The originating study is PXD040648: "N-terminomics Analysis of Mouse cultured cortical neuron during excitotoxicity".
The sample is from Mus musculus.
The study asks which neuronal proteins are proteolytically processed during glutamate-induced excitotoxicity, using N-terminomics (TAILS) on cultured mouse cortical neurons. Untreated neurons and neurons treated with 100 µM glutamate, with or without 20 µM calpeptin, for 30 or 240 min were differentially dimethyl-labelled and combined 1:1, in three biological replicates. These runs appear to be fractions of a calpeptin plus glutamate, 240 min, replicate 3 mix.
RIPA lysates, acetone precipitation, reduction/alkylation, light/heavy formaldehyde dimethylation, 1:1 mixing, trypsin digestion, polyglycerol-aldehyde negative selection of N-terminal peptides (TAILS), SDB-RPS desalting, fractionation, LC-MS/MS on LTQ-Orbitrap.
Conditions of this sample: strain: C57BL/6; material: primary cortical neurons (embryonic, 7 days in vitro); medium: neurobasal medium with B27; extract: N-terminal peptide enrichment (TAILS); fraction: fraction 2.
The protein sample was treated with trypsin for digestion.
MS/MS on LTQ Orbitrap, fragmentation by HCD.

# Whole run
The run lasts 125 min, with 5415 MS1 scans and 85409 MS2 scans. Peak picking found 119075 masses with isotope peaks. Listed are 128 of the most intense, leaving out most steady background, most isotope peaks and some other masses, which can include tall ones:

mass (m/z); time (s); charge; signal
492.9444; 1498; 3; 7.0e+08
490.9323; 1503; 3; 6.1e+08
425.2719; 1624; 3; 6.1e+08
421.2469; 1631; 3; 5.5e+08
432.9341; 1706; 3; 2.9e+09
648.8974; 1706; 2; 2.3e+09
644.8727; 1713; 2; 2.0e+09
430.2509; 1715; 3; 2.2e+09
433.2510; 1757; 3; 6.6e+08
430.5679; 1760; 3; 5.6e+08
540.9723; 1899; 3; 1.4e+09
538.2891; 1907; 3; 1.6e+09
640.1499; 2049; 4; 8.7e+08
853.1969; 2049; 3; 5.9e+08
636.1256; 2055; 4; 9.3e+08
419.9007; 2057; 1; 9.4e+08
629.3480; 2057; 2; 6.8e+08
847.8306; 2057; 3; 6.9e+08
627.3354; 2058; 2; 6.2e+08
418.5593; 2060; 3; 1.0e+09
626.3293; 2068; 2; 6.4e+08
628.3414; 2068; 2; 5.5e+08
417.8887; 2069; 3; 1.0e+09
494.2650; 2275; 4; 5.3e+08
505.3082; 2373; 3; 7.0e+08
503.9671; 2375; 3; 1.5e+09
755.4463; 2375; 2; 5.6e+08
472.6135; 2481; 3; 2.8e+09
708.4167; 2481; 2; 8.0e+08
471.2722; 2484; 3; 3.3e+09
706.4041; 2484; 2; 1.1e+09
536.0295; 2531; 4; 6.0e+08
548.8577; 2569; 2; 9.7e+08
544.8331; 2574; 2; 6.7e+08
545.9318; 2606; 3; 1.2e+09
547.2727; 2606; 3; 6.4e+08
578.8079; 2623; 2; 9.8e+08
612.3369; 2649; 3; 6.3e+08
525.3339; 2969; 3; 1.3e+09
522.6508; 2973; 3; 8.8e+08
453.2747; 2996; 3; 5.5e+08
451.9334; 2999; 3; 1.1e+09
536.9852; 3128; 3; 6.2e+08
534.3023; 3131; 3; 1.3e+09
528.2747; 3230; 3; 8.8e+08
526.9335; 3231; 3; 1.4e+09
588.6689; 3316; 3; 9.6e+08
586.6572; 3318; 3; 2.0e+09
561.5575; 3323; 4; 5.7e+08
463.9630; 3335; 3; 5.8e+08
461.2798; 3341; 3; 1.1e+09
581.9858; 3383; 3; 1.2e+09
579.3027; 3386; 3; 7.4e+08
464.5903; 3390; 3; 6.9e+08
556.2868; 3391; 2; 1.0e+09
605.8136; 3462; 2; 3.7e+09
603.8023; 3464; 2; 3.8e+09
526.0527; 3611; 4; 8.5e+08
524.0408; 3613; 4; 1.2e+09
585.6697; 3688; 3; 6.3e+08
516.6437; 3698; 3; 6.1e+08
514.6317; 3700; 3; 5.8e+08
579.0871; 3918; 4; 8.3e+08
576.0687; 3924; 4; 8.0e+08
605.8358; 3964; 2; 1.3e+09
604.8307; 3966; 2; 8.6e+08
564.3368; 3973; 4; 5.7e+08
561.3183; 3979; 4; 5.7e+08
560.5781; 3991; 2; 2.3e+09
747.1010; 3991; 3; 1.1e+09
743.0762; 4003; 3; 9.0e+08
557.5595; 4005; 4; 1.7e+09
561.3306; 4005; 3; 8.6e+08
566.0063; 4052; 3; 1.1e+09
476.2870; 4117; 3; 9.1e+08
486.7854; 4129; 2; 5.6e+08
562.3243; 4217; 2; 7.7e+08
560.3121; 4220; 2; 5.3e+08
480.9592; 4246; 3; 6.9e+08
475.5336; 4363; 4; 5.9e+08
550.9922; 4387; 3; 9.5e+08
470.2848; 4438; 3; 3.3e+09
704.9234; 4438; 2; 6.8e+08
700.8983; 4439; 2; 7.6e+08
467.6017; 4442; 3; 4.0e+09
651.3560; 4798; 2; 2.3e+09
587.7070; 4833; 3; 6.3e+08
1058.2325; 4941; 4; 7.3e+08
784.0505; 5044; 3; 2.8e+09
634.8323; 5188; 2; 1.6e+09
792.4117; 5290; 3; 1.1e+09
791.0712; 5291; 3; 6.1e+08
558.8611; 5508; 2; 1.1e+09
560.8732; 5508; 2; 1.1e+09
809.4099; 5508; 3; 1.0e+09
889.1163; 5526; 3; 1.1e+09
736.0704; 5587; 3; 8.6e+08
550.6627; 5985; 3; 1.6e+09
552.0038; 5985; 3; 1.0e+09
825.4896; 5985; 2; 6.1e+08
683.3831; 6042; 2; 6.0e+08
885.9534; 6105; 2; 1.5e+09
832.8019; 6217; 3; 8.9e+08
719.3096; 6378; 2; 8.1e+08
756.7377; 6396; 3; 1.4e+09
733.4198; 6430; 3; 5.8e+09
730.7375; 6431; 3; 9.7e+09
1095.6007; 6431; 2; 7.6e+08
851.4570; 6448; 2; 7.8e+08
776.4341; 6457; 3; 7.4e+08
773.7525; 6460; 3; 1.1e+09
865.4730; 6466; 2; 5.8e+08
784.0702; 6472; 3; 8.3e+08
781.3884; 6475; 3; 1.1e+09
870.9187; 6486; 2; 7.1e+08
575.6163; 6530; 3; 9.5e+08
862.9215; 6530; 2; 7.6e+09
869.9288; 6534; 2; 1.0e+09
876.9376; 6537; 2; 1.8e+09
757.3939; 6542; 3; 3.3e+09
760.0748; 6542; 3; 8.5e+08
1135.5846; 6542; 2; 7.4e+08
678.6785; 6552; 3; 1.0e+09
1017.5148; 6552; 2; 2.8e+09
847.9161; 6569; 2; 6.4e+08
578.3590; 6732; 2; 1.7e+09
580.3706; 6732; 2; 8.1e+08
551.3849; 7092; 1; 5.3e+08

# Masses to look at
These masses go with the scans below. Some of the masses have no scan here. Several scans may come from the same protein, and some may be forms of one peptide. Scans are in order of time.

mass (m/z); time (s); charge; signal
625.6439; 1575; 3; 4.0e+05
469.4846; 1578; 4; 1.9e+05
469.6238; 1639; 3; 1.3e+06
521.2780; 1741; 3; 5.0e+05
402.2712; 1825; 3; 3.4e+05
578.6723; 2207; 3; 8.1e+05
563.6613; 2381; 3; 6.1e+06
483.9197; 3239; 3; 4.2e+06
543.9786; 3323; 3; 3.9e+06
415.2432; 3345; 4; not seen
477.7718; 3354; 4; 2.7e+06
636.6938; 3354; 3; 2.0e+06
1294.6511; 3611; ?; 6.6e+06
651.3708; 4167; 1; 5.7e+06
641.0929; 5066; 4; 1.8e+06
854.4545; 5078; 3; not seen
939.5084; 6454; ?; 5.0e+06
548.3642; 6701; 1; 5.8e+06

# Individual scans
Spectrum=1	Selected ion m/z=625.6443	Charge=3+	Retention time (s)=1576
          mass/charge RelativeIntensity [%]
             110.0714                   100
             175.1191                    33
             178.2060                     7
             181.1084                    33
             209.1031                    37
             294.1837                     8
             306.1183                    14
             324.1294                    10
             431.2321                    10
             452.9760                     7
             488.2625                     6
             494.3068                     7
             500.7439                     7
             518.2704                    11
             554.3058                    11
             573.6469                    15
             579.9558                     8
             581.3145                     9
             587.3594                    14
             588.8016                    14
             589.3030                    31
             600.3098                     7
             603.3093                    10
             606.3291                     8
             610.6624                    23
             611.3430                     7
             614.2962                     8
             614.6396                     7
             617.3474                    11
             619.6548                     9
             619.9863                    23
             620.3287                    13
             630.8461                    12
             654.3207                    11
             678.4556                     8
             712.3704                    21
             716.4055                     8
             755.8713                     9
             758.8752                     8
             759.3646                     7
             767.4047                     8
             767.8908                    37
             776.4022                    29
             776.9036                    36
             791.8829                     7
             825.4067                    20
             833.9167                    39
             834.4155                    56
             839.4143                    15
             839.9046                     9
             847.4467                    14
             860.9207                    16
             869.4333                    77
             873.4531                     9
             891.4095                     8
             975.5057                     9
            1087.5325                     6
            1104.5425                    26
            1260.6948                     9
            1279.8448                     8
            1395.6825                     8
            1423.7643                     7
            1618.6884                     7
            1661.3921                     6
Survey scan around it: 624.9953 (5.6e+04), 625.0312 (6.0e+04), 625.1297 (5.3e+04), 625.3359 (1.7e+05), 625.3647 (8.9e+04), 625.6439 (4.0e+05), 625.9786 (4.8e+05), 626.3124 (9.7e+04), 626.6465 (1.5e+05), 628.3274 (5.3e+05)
Marked peaks:
mz,ion
175.1191,y(1)
431.2321,y(4)
587.3594,y(5)
294.1837,y(5)++
716.4055,y(6)
847.4467,y(7)
975.5057,y(8)
488.2625,y(8)++
1104.5425,y(9)
1260.6948,y(10)
630.8461,y(10)++
712.3704,y(11)++
776.4022,y(12)++
833.9167,y(13)++
869.4333,y(14)++
579.9558,y(14)+++
209.1031,b(2)
324.1294,b(3)
1087.5325,y(9)-NH3
767.4047,y(12)-H2O++
767.8908,y(12)-NH3++
825.4067,y(13)-NH3++
860.9207,y(14)-NH3++
306.1183,b(3)-H2O
181.1084,a(2)
110.0714,Imm-H
776.9036,y(12)++ isotope
834.4155,y(13)++ isotope
Putative peptide: HADQYK(+28.03)EQMEK(+28.03)ANAR
Probability: 90%

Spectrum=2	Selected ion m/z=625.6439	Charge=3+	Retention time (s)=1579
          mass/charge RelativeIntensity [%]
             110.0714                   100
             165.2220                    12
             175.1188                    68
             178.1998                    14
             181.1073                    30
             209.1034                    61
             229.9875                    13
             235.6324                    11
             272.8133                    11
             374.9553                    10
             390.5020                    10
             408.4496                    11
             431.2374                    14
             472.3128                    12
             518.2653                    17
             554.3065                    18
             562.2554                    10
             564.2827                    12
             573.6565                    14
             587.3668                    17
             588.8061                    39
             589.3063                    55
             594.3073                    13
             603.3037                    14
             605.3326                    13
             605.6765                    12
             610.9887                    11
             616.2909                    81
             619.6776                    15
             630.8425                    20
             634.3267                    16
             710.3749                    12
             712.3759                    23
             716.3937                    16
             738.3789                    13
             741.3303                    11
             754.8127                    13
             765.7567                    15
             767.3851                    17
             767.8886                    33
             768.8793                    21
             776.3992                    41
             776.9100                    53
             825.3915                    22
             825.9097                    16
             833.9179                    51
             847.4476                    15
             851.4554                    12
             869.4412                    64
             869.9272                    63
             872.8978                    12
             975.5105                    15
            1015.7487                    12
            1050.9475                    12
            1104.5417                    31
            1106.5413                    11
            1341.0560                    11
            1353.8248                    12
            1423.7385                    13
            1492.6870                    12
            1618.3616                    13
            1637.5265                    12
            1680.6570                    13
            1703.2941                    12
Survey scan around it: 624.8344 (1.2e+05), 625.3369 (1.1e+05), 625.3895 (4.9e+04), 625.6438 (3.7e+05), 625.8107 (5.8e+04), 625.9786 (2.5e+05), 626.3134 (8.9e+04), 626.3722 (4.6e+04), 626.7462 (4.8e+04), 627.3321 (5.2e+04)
The same precursor as scan 1 and at about the same time. Shared peaks include that scan's y(7), y(8), y(9), y(10)++, y(11)++, y(12)++, y(13)++ and y(14)++.
Marked peaks:
mz,ion
175.1188,y(1)
431.2374,y(4)
587.3668,y(5)
716.3937,y(6)
847.4476,y(7)
975.5105,y(8)
1104.5417,y(9)
630.8425,y(10)++
1423.7385,y(11)
712.3759,y(11)++
776.3992,y(12)++
833.9179,y(13)++
869.4412,y(14)++
209.1034,b(2)
767.3851,y(12)-H2O++
767.8886,y(12)-NH3++
825.3915,y(13)-NH3++
181.1073,a(2)
110.0714,Imm-H
Putative peptide: HADQYK(+28.03)EQMEK(+28.03)ANAR
Probability: 90%

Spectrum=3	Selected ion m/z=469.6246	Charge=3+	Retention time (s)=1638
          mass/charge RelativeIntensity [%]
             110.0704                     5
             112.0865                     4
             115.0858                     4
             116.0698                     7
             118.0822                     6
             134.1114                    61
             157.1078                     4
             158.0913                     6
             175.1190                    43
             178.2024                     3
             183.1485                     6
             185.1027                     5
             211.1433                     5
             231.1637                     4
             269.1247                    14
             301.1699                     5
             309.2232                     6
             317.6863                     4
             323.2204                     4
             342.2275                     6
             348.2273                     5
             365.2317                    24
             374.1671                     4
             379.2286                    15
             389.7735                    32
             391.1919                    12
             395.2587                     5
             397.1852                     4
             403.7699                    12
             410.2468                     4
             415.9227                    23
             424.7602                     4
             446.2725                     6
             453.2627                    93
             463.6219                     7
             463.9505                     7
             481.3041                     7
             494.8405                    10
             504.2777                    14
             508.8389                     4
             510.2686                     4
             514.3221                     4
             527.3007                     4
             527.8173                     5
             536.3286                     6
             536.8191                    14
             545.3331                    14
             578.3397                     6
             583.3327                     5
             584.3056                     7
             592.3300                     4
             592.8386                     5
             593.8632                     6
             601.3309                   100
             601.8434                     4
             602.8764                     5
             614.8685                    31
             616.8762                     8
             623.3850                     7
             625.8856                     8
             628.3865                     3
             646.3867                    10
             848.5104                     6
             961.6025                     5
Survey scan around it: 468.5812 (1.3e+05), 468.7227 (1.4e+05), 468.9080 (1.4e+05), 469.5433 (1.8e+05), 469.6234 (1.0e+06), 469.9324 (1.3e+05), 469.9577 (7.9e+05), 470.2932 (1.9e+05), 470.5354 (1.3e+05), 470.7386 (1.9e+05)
Marked peaks:
mz,ion
175.1190,y(1)
391.1919,y(3)
504.2777,y(4)
601.3309,y(5)
301.1699,y(5)++
848.5104,y(7)
424.7602,y(7)++
961.6025,y(8)
481.3041,y(8)++
545.3331,y(9)++
623.3850,y(10)++
415.9227,y(10)+++
446.2725,b(3)
646.3867,b(5)
403.7699,b(6)++
508.8389,b(8)++
616.8762,b(10)++
157.1078,y(1)-H2O
158.0913,y(1)-NH3
374.1671,y(3)-NH3
584.3056,y(5)-NH3
536.3286,y(9)-H2O++
536.8191,y(9)-NH3++
614.8685,y(10)-NH3++
395.2587,b(6)-NH3++
134.1114,a(1)
463.6219,precursor-H2O+++
463.9505,precursor-NH3+++
183.1485,internal PL-CO
211.1433,internal PL
112.0865,Imm-R-NH3
Putative peptide: (+32.06)-ERQLSK(+32.06)PLSER
Probability: 90%

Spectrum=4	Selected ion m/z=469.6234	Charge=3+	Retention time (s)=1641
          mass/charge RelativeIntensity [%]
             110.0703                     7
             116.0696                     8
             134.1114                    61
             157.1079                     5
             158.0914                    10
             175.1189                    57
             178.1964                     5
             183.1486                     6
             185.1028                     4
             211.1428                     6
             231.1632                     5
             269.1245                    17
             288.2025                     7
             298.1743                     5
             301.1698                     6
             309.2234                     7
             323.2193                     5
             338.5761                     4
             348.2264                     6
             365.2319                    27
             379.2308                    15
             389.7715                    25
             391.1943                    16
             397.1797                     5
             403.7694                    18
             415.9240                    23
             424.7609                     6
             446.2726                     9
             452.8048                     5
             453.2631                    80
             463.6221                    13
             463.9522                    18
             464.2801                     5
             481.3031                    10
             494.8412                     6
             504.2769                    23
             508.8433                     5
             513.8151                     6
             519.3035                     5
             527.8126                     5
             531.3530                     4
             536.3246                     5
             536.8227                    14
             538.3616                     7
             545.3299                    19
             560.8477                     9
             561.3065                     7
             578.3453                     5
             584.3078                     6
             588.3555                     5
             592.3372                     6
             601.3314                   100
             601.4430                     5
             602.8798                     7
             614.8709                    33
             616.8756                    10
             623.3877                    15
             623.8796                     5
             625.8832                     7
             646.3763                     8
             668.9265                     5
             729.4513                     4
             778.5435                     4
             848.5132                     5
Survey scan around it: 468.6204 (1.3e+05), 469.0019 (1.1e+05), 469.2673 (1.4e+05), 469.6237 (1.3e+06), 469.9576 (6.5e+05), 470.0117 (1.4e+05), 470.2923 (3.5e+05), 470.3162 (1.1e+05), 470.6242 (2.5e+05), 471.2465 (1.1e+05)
Same precursor as scan 3 and at about the same time. The peaks in common include scan 3's y(5), y(5)++, y(7), y(7)++, y(8)++, y(9)++, y(10)++ and y(10)+++.
Marked peaks:
mz,ion
175.1189,y(1)
391.1943,y(3)
504.2769,y(4)
601.3314,y(5)
301.1698,y(5)++
848.5132,y(7)
424.7609,y(7)++
481.3031,y(8)++
545.3299,y(9)++
623.3877,y(10)++
415.9240,y(10)+++
446.2726,b(3)
646.3763,b(5)
403.7694,b(6)++
508.8433,b(8)++
616.8756,b(10)++
157.1079,y(1)-H2O
158.0914,y(1)-NH3
584.3078,y(5)-NH3
536.3246,y(9)-H2O++
536.8227,y(9)-NH3++
614.8709,y(10)-NH3++
134.1114,a(1)
463.6221,precursor-H2O+++
463.9522,precursor-NH3+++
183.1486,internal PL-CO
211.1428,internal PL
298.1743,internal PLS
Putative peptide: (+32.06)-ERQLSK(+32.06)PLSER
Probability: 90%

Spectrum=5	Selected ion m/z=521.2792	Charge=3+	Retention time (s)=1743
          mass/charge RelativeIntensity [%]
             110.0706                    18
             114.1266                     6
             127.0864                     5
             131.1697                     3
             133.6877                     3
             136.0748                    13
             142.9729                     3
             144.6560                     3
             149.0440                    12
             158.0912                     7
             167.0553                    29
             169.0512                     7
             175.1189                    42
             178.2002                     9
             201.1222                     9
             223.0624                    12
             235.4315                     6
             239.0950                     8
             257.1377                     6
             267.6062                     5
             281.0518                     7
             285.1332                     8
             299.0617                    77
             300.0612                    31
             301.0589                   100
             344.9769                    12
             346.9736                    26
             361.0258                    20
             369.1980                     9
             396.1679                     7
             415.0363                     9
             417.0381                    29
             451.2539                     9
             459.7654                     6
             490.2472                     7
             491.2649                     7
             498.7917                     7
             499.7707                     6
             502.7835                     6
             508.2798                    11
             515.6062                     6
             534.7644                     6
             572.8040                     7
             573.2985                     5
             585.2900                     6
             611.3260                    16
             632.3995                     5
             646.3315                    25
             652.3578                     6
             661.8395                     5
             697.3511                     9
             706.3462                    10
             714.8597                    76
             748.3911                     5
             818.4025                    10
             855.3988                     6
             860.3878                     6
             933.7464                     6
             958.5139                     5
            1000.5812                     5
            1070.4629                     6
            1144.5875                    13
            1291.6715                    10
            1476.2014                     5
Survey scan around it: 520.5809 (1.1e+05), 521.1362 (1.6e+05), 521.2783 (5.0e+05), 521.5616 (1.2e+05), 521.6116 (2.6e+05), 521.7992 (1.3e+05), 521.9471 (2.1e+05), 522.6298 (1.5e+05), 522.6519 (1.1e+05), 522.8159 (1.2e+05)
Marked peaks:
mz,ion
175.1189,y(1)
369.1980,y(3)
611.3260,y(5)
855.3988,y(7)
508.2798,y(8)++
1144.5875,y(9)
572.8040,y(9)++
1291.6715,y(10)
646.3315,y(10)++
714.8597,y(11)++
158.0912,y(1)-NH3
499.7707,y(8)-NH3++
706.3462,y(11)-NH3++
515.6062,precursor-NH3+++
110.0706,Imm-H
Putative peptide: (+32.06)-THFEK(+32.06)EDLEGHR
Probability: 90%

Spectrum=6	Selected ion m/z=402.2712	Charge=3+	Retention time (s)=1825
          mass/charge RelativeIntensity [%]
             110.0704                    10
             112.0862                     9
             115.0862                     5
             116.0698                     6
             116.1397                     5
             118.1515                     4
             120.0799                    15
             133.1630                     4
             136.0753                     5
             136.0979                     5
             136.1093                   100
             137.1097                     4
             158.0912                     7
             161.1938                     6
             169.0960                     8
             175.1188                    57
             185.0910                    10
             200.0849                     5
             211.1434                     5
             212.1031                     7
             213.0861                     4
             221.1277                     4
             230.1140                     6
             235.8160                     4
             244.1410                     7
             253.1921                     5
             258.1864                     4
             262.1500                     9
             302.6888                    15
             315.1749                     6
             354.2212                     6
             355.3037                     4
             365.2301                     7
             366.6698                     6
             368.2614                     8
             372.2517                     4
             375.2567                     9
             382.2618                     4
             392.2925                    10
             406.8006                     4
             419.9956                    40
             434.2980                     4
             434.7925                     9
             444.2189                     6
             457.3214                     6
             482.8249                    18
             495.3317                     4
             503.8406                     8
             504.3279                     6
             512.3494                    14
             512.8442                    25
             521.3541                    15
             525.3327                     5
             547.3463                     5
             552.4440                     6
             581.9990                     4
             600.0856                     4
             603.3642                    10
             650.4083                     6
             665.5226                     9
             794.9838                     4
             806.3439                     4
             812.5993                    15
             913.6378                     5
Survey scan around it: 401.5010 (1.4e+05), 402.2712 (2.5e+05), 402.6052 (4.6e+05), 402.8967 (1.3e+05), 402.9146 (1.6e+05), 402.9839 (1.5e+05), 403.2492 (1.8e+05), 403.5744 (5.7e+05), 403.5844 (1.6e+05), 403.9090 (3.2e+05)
Marked peaks:
mz,ion
175.1188,y(1)
392.2925,y(3)
552.4440,y(4)
665.5226,y(5)
812.5993,y(6)
406.8006,y(6)++
913.6378,y(7)
457.3214,y(7)++
521.3541,y(8)++
158.0912,y(1)-NH3
512.3494,y(8)-H2O++
512.8442,y(8)-NH3++
136.1093,a(1)
212.1031,internal QT-H2O
230.1140,internal QT
112.0862,Imm-R-NH3
120.0799,Imm-F
Putative peptide: (+32.06)-MQTFLK(+32.06)GK(+32.06)R
Probability: 90%

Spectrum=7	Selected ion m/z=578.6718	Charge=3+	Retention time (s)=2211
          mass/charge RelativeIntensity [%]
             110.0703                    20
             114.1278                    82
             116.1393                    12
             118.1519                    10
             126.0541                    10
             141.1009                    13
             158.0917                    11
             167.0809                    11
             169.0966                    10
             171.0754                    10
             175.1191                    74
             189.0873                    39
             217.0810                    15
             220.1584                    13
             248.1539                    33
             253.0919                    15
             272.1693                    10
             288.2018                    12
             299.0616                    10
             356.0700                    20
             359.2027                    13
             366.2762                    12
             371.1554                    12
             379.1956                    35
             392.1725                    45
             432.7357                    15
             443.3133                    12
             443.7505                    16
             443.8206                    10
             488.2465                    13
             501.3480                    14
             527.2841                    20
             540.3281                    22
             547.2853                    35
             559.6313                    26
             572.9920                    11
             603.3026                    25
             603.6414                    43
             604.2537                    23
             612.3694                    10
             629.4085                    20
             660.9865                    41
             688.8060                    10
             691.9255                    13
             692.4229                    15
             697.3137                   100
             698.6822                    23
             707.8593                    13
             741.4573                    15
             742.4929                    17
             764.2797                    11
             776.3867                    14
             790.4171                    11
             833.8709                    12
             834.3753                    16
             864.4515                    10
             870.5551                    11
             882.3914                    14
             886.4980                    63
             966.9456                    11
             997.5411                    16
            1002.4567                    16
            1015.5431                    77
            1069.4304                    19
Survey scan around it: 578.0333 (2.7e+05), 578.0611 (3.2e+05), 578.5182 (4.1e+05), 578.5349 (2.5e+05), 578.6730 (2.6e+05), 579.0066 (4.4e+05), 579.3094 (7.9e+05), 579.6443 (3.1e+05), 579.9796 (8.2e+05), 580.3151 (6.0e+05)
Marked peaks:
mz,ion
175.1191,y(1)
288.2018,y(2)
501.3480,y(4)
629.4085,y(5)
742.4929,y(6)
870.5551,y(7)
691.9255,y(11)++
741.4573,y(12)++
540.3281,y(13)+++
253.0919,b(2)
864.4515,b(7)
432.7357,b(7)++
158.0917,y(1)-NH3
488.2465,b(8)-NH3++
572.9920,precursor-NH3+++
110.0703,Imm-H
692.4229,y(11)++ isotope
Putative peptide: DHVK(+28.03)EVQQLQGK(+28.03)IR
Probability: 85%

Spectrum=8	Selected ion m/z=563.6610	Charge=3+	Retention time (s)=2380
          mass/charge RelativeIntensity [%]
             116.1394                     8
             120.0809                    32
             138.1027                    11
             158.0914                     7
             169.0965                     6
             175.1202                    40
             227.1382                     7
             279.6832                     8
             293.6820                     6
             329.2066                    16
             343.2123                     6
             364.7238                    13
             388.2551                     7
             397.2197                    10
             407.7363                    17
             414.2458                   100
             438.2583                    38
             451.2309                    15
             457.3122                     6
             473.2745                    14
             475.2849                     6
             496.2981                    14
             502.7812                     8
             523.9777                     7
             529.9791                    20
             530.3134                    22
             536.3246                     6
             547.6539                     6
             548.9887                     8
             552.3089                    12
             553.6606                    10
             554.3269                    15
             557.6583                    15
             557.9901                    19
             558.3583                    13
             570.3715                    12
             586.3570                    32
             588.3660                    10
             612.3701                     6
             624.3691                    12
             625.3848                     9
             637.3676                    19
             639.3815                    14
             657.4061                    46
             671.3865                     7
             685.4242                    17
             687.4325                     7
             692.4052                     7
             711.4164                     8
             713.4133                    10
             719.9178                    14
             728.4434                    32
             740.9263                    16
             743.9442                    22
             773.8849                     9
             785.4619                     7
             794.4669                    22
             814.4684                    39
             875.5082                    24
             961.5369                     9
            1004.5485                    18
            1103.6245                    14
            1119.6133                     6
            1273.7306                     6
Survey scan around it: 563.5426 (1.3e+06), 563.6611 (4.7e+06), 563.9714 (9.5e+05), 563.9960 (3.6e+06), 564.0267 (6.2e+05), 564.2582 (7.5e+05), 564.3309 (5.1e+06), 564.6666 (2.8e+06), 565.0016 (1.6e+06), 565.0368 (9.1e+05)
Marked peaks: -
Putative peptide: none found

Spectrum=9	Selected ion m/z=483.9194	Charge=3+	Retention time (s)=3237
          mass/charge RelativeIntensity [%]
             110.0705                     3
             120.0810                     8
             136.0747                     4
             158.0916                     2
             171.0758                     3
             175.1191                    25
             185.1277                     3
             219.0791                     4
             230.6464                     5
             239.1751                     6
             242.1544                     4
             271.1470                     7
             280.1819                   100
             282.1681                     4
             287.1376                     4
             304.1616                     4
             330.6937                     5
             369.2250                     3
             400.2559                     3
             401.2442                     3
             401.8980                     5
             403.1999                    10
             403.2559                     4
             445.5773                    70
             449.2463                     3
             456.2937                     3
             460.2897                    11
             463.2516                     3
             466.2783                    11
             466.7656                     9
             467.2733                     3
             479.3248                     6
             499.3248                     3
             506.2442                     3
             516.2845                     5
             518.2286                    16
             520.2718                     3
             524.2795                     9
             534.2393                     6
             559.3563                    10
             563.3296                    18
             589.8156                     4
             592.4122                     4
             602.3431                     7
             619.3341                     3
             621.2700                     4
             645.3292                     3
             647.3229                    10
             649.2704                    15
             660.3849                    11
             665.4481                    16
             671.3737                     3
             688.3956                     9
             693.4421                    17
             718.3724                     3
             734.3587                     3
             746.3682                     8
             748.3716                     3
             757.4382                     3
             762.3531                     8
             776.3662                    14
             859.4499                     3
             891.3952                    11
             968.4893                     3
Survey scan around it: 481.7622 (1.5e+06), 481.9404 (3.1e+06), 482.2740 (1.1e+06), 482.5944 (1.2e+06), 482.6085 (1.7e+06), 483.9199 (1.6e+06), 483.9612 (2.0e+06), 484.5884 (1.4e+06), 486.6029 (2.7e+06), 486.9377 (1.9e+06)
Marked peaks:
mz,ion
175.1191,y(1)
304.1616,y(2)
460.2897,y(3)
230.6464,y(3)++
559.3563,y(4)
280.1819,y(4)++
688.3956,y(5)
401.2442,y(6)++
466.7656,y(7)++
524.2795,y(8)++
602.3431,y(9)++
401.8980,y(9)+++
445.5773,y(10)+++
403.1999,b(3)
518.2286,b(4)
649.2704,b(5)
762.3531,b(6)
891.3952,b(7)
158.0916,y(1)-NH3
287.1376,y(2)-NH3
671.3737,y(5)-NH3
219.0791,a(2)
621.2700,a(5)
734.3587,a(6)
516.2845,internal K(+28.03)DML
534.2393,internal MK(+28.03)DM
Putative peptide: DMK(+28.03)DMLEVK(+28.03)ER
Probability: 90%

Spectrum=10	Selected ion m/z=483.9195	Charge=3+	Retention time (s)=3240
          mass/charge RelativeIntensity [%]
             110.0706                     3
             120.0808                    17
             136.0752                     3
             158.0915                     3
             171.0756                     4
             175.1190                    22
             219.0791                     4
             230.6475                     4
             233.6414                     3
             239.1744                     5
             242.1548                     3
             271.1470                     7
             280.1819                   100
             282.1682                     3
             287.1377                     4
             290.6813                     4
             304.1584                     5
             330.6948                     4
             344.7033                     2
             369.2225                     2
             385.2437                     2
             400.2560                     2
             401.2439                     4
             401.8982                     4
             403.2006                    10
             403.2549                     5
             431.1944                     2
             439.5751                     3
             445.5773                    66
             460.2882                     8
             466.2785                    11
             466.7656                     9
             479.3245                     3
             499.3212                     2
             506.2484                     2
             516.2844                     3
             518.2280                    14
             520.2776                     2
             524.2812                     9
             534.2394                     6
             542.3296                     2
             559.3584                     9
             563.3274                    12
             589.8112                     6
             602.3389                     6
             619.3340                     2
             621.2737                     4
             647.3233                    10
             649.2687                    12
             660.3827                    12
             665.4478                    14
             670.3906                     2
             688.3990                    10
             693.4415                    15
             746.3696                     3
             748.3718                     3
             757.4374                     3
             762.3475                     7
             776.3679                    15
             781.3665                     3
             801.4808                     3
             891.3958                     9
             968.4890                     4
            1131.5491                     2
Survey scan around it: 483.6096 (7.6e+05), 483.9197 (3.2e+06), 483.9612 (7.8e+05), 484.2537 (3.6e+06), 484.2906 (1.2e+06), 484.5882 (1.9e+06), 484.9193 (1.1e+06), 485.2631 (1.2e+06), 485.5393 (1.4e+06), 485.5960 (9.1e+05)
The same precursor as scan 9 and at about the same time. Recurring here: that scan's y(4)++, y(5), y(6)++, y(7)++, y(8)++, y(9)++, y(9)+++ and y(10)+++.
Marked peaks:
mz,ion
175.1190,y(1)
304.1584,y(2)
460.2882,y(3)
230.6475,y(3)++
559.3584,y(4)
280.1819,y(4)++
688.3990,y(5)
344.7033,y(5)++
801.4808,y(6)
401.2439,y(6)++
466.7656,y(7)++
524.2812,y(8)++
602.3389,y(9)++
401.8982,y(9)+++
445.5773,y(10)+++
403.2006,b(3)
518.2280,b(4)
649.2687,b(5)
762.3475,b(6)
891.3958,b(7)
158.0915,y(1)-NH3
287.1377,y(2)-NH3
542.3296,y(4)-NH3
670.3906,y(5)-H2O
219.0791,a(2)
621.2737,a(5)
385.2437,internal EVK(+28.03)
516.2844,internal K(+28.03)DML
534.2394,internal MK(+28.03)DM
Putative peptide: DMK(+28.03)DMLEVK(+28.03)ER
Probability: 90%

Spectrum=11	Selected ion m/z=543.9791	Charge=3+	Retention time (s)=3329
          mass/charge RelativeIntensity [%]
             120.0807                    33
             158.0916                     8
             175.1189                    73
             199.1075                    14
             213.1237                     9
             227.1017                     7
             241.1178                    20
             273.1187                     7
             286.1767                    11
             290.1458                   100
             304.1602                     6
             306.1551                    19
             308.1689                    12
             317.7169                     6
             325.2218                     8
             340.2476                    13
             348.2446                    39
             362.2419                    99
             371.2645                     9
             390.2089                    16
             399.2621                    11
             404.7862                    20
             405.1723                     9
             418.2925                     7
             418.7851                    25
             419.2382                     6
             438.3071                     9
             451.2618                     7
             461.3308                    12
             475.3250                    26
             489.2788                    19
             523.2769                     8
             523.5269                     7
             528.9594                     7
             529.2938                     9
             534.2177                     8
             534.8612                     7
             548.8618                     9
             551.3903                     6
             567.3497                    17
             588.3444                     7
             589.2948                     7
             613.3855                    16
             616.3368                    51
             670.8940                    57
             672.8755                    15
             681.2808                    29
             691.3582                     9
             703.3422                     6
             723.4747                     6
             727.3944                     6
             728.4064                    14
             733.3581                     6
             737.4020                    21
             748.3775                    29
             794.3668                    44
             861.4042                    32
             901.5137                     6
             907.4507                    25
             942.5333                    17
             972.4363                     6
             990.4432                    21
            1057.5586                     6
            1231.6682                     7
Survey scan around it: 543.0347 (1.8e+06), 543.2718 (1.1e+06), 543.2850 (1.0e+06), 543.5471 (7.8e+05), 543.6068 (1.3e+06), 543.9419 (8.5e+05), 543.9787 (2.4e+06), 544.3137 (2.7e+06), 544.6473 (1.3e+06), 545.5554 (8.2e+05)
Marked peaks:
mz,ion
175.1189,y(1)
290.1458,y(2)
405.1723,y(3)
534.2177,y(4)
681.2808,y(5)
794.3668,y(6)
907.4507,y(7)
1231.6682,y(10)
616.3368,y(10)++
672.8755,y(11)++
737.4020,y(12)++
286.1767,b(2)
399.2621,b(3)
567.3497,b(5)
723.4747,b(6)
362.2419,b(6)++
418.7851,b(7)++
475.3250,b(8)++
548.8618,b(9)++
613.3855,b(10)++
670.8940,b(11)++
728.4064,b(12)++
158.0916,y(1)-NH3
273.1187,y(2)-NH3
371.2645,a(3)
325.2218,internal PAK(+28.03)
438.3071,internal IPAK(+28.03)
551.3903,internal PAK(+28.03)II
120.0807,Imm-F
Putative peptide: (+28.03)-KEIPAK(+28.03)IIFEDDR
Probability: 90%

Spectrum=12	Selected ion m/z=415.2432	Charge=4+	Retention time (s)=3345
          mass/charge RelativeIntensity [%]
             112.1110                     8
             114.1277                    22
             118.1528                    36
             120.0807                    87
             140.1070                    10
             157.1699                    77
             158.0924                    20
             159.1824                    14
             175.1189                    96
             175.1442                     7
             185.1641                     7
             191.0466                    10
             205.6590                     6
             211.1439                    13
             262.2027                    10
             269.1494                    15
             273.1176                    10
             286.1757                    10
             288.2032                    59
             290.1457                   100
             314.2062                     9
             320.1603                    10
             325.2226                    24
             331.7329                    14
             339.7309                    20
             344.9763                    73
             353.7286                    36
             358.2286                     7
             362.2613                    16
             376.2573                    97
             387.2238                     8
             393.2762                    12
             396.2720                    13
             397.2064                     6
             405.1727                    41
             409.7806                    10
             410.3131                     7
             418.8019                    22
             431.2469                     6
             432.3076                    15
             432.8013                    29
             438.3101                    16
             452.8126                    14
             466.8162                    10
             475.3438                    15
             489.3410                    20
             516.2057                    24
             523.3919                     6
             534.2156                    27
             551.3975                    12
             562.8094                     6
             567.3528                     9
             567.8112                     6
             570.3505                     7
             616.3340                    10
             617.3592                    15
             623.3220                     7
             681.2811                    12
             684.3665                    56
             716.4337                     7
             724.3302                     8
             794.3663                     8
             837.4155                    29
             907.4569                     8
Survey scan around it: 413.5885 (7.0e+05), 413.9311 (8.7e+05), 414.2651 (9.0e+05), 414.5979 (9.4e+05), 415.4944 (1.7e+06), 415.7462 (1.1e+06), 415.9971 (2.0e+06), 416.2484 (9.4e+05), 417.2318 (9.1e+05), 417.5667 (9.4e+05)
Against scan 11, the neutral mass is about 28.03 Da heavier. Recurring here: that scan's y(1), y(2), y(3), y(4), y(5), y(6), y(7) and y(10)++. Moved by the same mass, divided by the ion's charge: scan 11's b(2) to 314.2062, b(6)++ to 376.2573, b(7)++ to 432.8013, b(8)++ to 489.3410.
Marked peaks:
mz,ion
175.1189,y(1)
290.1457,y(2)
405.1727,y(3)
534.2156,y(4)
681.2811,y(5)
794.3663,y(6)
907.4569,y(7)
567.8112,y(9)++
616.3340,y(10)++
185.1641,b(1)
314.2062,b(2)
376.2573,b(6)++
432.8013,b(7)++
489.3410,b(8)++
158.0924,y(1)-NH3
273.1176,y(2)-NH3
516.2057,y(4)-H2O
157.1699,a(1)
211.1439,internal IP
325.2226,internal PAK(+28.03)
438.3101,internal IPAK(+28.03)
120.0807,Imm-F
Putative peptide: (+28.03)-K(+28.03)EIPAK(+28.03)IIFEDDR
Probability: 90%

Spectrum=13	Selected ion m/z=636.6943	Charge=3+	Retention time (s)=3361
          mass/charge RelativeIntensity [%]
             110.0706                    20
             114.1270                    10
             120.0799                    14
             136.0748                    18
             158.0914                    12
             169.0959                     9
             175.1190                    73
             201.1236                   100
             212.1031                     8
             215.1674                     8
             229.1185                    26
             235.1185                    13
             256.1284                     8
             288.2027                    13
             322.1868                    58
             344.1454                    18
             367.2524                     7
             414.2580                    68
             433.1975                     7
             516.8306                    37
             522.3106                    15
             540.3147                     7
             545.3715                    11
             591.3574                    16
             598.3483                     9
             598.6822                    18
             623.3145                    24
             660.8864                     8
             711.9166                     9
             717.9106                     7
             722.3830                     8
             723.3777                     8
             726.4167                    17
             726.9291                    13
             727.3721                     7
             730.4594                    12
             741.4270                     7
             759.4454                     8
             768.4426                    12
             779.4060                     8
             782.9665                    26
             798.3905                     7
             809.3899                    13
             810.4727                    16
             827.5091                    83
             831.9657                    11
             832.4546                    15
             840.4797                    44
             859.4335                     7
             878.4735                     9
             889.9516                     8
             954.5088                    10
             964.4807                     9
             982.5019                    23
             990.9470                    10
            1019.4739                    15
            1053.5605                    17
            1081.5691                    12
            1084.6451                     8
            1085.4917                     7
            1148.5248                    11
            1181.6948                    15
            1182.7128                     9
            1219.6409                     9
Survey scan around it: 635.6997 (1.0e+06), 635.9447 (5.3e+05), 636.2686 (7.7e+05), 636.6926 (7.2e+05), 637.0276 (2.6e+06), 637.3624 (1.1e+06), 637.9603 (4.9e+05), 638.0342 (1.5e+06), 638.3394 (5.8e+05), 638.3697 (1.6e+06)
Marked peaks:
mz,ion
175.1190,y(1)
288.2027,y(2)
545.3715,y(4)
730.4594,y(6)
827.5091,y(7)
414.2580,y(7)++
1084.6451,y(10)
1181.6948,y(11)
591.3574,y(11)++
782.9665,y(14)++
522.3106,y(14)+++
840.4797,y(15)++
598.3483,y(16)+++
229.1185,b(2)
344.1454,b(3)
727.3721,b(6)
982.5019,b(9)
1081.5691,b(10)
158.0914,y(1)-NH3
660.8864,y(12)-NH3++
717.9106,y(13)-NH3++
831.9657,y(15)-NH3++
964.4807,b(9)-H2O
201.1236,a(2)
1053.5605,a(10)
212.1031,internal PN
256.1284,internal PGT
540.3147,internal PNAK(+28.03)T
598.6822,y(16)+++ isotope
Putative peptide: DLDINRPGTVPNAK(+28.03)TLR
Probability: 85%

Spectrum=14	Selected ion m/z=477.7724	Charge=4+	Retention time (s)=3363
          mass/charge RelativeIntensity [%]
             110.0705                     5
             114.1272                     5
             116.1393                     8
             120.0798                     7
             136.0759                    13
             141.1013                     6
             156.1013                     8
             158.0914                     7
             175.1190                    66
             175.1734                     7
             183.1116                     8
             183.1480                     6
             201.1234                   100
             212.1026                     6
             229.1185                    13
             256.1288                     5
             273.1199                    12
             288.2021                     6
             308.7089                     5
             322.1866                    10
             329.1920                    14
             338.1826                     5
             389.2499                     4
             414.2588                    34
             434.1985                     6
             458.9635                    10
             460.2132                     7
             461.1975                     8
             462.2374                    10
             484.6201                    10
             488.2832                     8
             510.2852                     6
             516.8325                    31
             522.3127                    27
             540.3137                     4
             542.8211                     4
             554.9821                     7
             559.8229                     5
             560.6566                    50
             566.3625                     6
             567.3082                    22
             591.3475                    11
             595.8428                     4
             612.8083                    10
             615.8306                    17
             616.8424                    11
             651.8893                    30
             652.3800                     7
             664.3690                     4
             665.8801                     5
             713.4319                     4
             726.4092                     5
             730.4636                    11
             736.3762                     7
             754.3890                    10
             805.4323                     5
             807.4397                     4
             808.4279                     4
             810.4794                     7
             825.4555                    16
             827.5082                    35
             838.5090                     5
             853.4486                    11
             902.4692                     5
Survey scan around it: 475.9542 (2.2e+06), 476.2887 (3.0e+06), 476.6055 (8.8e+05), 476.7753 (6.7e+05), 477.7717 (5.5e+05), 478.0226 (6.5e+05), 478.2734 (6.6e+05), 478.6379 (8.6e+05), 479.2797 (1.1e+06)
The same neutral mass as scan 13, at another charge and at about the same time. Shared peaks include that scan's b(2), y(1), y(2), y(6), y(7), y(7)++, y(11)++ and y(14)+++.
Marked peaks:
mz,ion
175.1190,y(1)
288.2021,y(2)
389.2499,y(3)
308.7089,y(5)++
730.4636,y(6)
827.5082,y(7)
414.2588,y(7)++
542.8211,y(10)++
591.3475,y(11)++
484.6201,y(13)+++
522.3127,y(14)+++
560.6566,y(15)+++
229.1185,b(2)
158.0914,y(1)-NH3
713.4319,y(6)-NH3
810.4794,y(7)-NH3
201.1234,a(2)
212.1026,internal PN
256.1288,internal PGT
540.3137,internal PNAK(+28.03)T
Putative peptide: DLDINRPGTVPNAK(+28.03)TLR
Probability: 85%

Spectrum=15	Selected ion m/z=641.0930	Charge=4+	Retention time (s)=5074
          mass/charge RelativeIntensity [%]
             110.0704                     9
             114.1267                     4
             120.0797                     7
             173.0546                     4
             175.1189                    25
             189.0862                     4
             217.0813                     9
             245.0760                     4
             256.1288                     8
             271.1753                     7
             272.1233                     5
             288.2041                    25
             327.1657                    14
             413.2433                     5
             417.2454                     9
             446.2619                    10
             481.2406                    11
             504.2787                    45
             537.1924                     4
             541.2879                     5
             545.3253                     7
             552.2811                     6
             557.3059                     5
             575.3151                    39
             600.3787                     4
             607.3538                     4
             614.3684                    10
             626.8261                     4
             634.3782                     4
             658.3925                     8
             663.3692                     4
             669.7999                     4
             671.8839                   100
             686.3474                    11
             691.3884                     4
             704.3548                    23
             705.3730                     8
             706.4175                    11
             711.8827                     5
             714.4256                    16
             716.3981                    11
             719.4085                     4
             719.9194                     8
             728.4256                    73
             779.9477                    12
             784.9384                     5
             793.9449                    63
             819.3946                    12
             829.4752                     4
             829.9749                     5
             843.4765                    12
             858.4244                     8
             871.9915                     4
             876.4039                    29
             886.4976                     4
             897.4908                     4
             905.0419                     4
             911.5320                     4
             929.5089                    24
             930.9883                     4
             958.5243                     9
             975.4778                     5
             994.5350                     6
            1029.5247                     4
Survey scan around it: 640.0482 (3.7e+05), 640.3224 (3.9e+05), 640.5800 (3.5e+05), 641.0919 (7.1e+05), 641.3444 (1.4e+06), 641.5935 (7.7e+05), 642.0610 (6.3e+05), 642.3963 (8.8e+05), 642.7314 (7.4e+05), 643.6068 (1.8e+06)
Marked peaks:
mz,ion
175.1189,y(1)
288.2041,y(2)
417.2454,y(3)
504.2787,y(4)
575.3151,y(5)
704.3548,y(6)
819.3946,y(7)
876.4039,y(8)
975.4778,y(9)
189.0862,b(2)
446.2619,b(4)
545.3253,b(5)
716.3981,b(7)
829.4752,b(8)
958.5243,b(9)
614.3684,b(11)++
671.8839,b(12)++
728.4256,b(13)++
793.9449,b(14)++
843.4765,b(15)++
871.9915,b(16)++
929.5089,b(17)++
1029.5247,b(19)++
271.1753,y(2)-NH3
557.3059,y(5)-H2O
686.3474,y(6)-H2O
858.4244,y(15)-NH3++
272.1233,b(3)-H2O
663.3692,b(12)-NH3++
719.4085,b(13)-H2O++
719.9194,b(13)-NH3++
784.9384,b(14)-H2O++
173.0546,internal GD
217.0813,internal SE
245.0760,internal DE
Putative peptide: STTK(+28.03)VGNIEIK(+28.03)DLMVGDEASELR
Probability: 90%

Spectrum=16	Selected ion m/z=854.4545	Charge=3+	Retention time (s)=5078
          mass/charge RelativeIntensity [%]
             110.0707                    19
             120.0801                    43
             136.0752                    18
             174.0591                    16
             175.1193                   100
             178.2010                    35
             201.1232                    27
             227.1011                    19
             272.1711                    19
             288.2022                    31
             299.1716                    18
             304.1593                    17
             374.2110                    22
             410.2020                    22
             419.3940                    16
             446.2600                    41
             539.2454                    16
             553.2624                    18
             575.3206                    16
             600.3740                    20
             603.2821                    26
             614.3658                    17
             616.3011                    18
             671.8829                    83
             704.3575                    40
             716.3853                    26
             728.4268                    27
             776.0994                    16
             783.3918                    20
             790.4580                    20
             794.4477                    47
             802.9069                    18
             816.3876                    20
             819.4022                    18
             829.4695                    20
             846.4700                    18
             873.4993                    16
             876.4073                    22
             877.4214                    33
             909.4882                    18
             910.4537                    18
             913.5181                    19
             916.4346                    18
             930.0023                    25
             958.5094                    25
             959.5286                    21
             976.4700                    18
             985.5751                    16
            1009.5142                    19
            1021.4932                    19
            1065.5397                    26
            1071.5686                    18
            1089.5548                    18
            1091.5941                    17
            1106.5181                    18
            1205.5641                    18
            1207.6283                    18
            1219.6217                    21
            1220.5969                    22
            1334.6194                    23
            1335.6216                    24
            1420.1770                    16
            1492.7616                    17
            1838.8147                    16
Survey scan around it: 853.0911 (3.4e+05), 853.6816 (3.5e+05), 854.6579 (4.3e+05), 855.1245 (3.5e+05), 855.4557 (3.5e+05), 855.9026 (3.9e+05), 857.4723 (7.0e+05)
The same neutral mass as scan 15, at another charge and at about the same time. The peaks in common include scan 15's b(11)++, b(12)++, b(13)++, y(1), y(2), y(5), y(6) and y(8).
Marked peaks:
mz,ion
175.1193,y(1)
288.2022,y(2)
575.3206,y(5)
704.3575,y(6)
410.2020,y(7)++
876.4073,y(8)
1106.5181,y(10)
1219.6217,y(11)
1334.6194,y(12)
446.2600,b(4)
716.3853,b(7)
829.4695,b(8)
958.5094,b(9)
614.3658,b(11)++
671.8829,b(12)++
728.4268,b(13)++
1335.6216,y(12) isotope
Putative peptide: STTK(+28.03)VGNIEIK(+28.03)DLMVGDEASELR
Probability: 85%

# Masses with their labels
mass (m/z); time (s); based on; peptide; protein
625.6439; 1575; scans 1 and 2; HADQYK(+28.03)EQMEK(+28.03)ANAR; Myh10
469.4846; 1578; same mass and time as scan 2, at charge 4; HADQYK(+28.03)EQMEK(+28.03)ANAR; Myh10
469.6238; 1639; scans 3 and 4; (+32.06)-ERQLSK(+32.06)PLSER; Pacs1
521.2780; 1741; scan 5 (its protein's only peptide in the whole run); (+32.06)-THFEK(+32.06)EDLEGHR; Slc4a10 (rests on one peptide)
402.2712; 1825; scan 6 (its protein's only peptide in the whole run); (+32.06)-MQTFLK(+32.06)GK(+32.06)R; Itpk1 (rests on one peptide)
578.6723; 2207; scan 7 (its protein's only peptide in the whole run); DHVK(+28.03)EVQQLQGK(+28.03)IR; Rrbp1 (rests on one peptide)
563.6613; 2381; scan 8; unlabelled; -
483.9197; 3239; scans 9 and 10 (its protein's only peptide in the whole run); DMK(+28.03)DMLEVK(+28.03)ER; Erc2 (rests on one peptide)
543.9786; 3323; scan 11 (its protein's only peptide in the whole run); (+28.03)-KEIPAK(+28.03)IIFEDDR; Hint1 (rests on one peptide)
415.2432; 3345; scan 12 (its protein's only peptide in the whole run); (+28.03)-K(+28.03)EIPAK(+28.03)IIFEDDR; Hint1 (rests on one peptide)
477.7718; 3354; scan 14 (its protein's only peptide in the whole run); DLDINRPGTVPNAK(+28.03)TLR; Ndrg4 (rests on one peptide)
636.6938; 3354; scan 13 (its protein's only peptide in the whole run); DLDINRPGTVPNAK(+28.03)TLR; Ndrg4 (rests on one peptide)
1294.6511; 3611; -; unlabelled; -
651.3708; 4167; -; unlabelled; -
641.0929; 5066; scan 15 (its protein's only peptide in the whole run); STTK(+28.03)VGNIEIK(+28.03)DLMVGDEASELR; Actr2 (rests on one peptide)
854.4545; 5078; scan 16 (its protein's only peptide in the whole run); STTK(+28.03)VGNIEIK(+28.03)DLMVGDEASELR; Actr2 (rests on one peptide)
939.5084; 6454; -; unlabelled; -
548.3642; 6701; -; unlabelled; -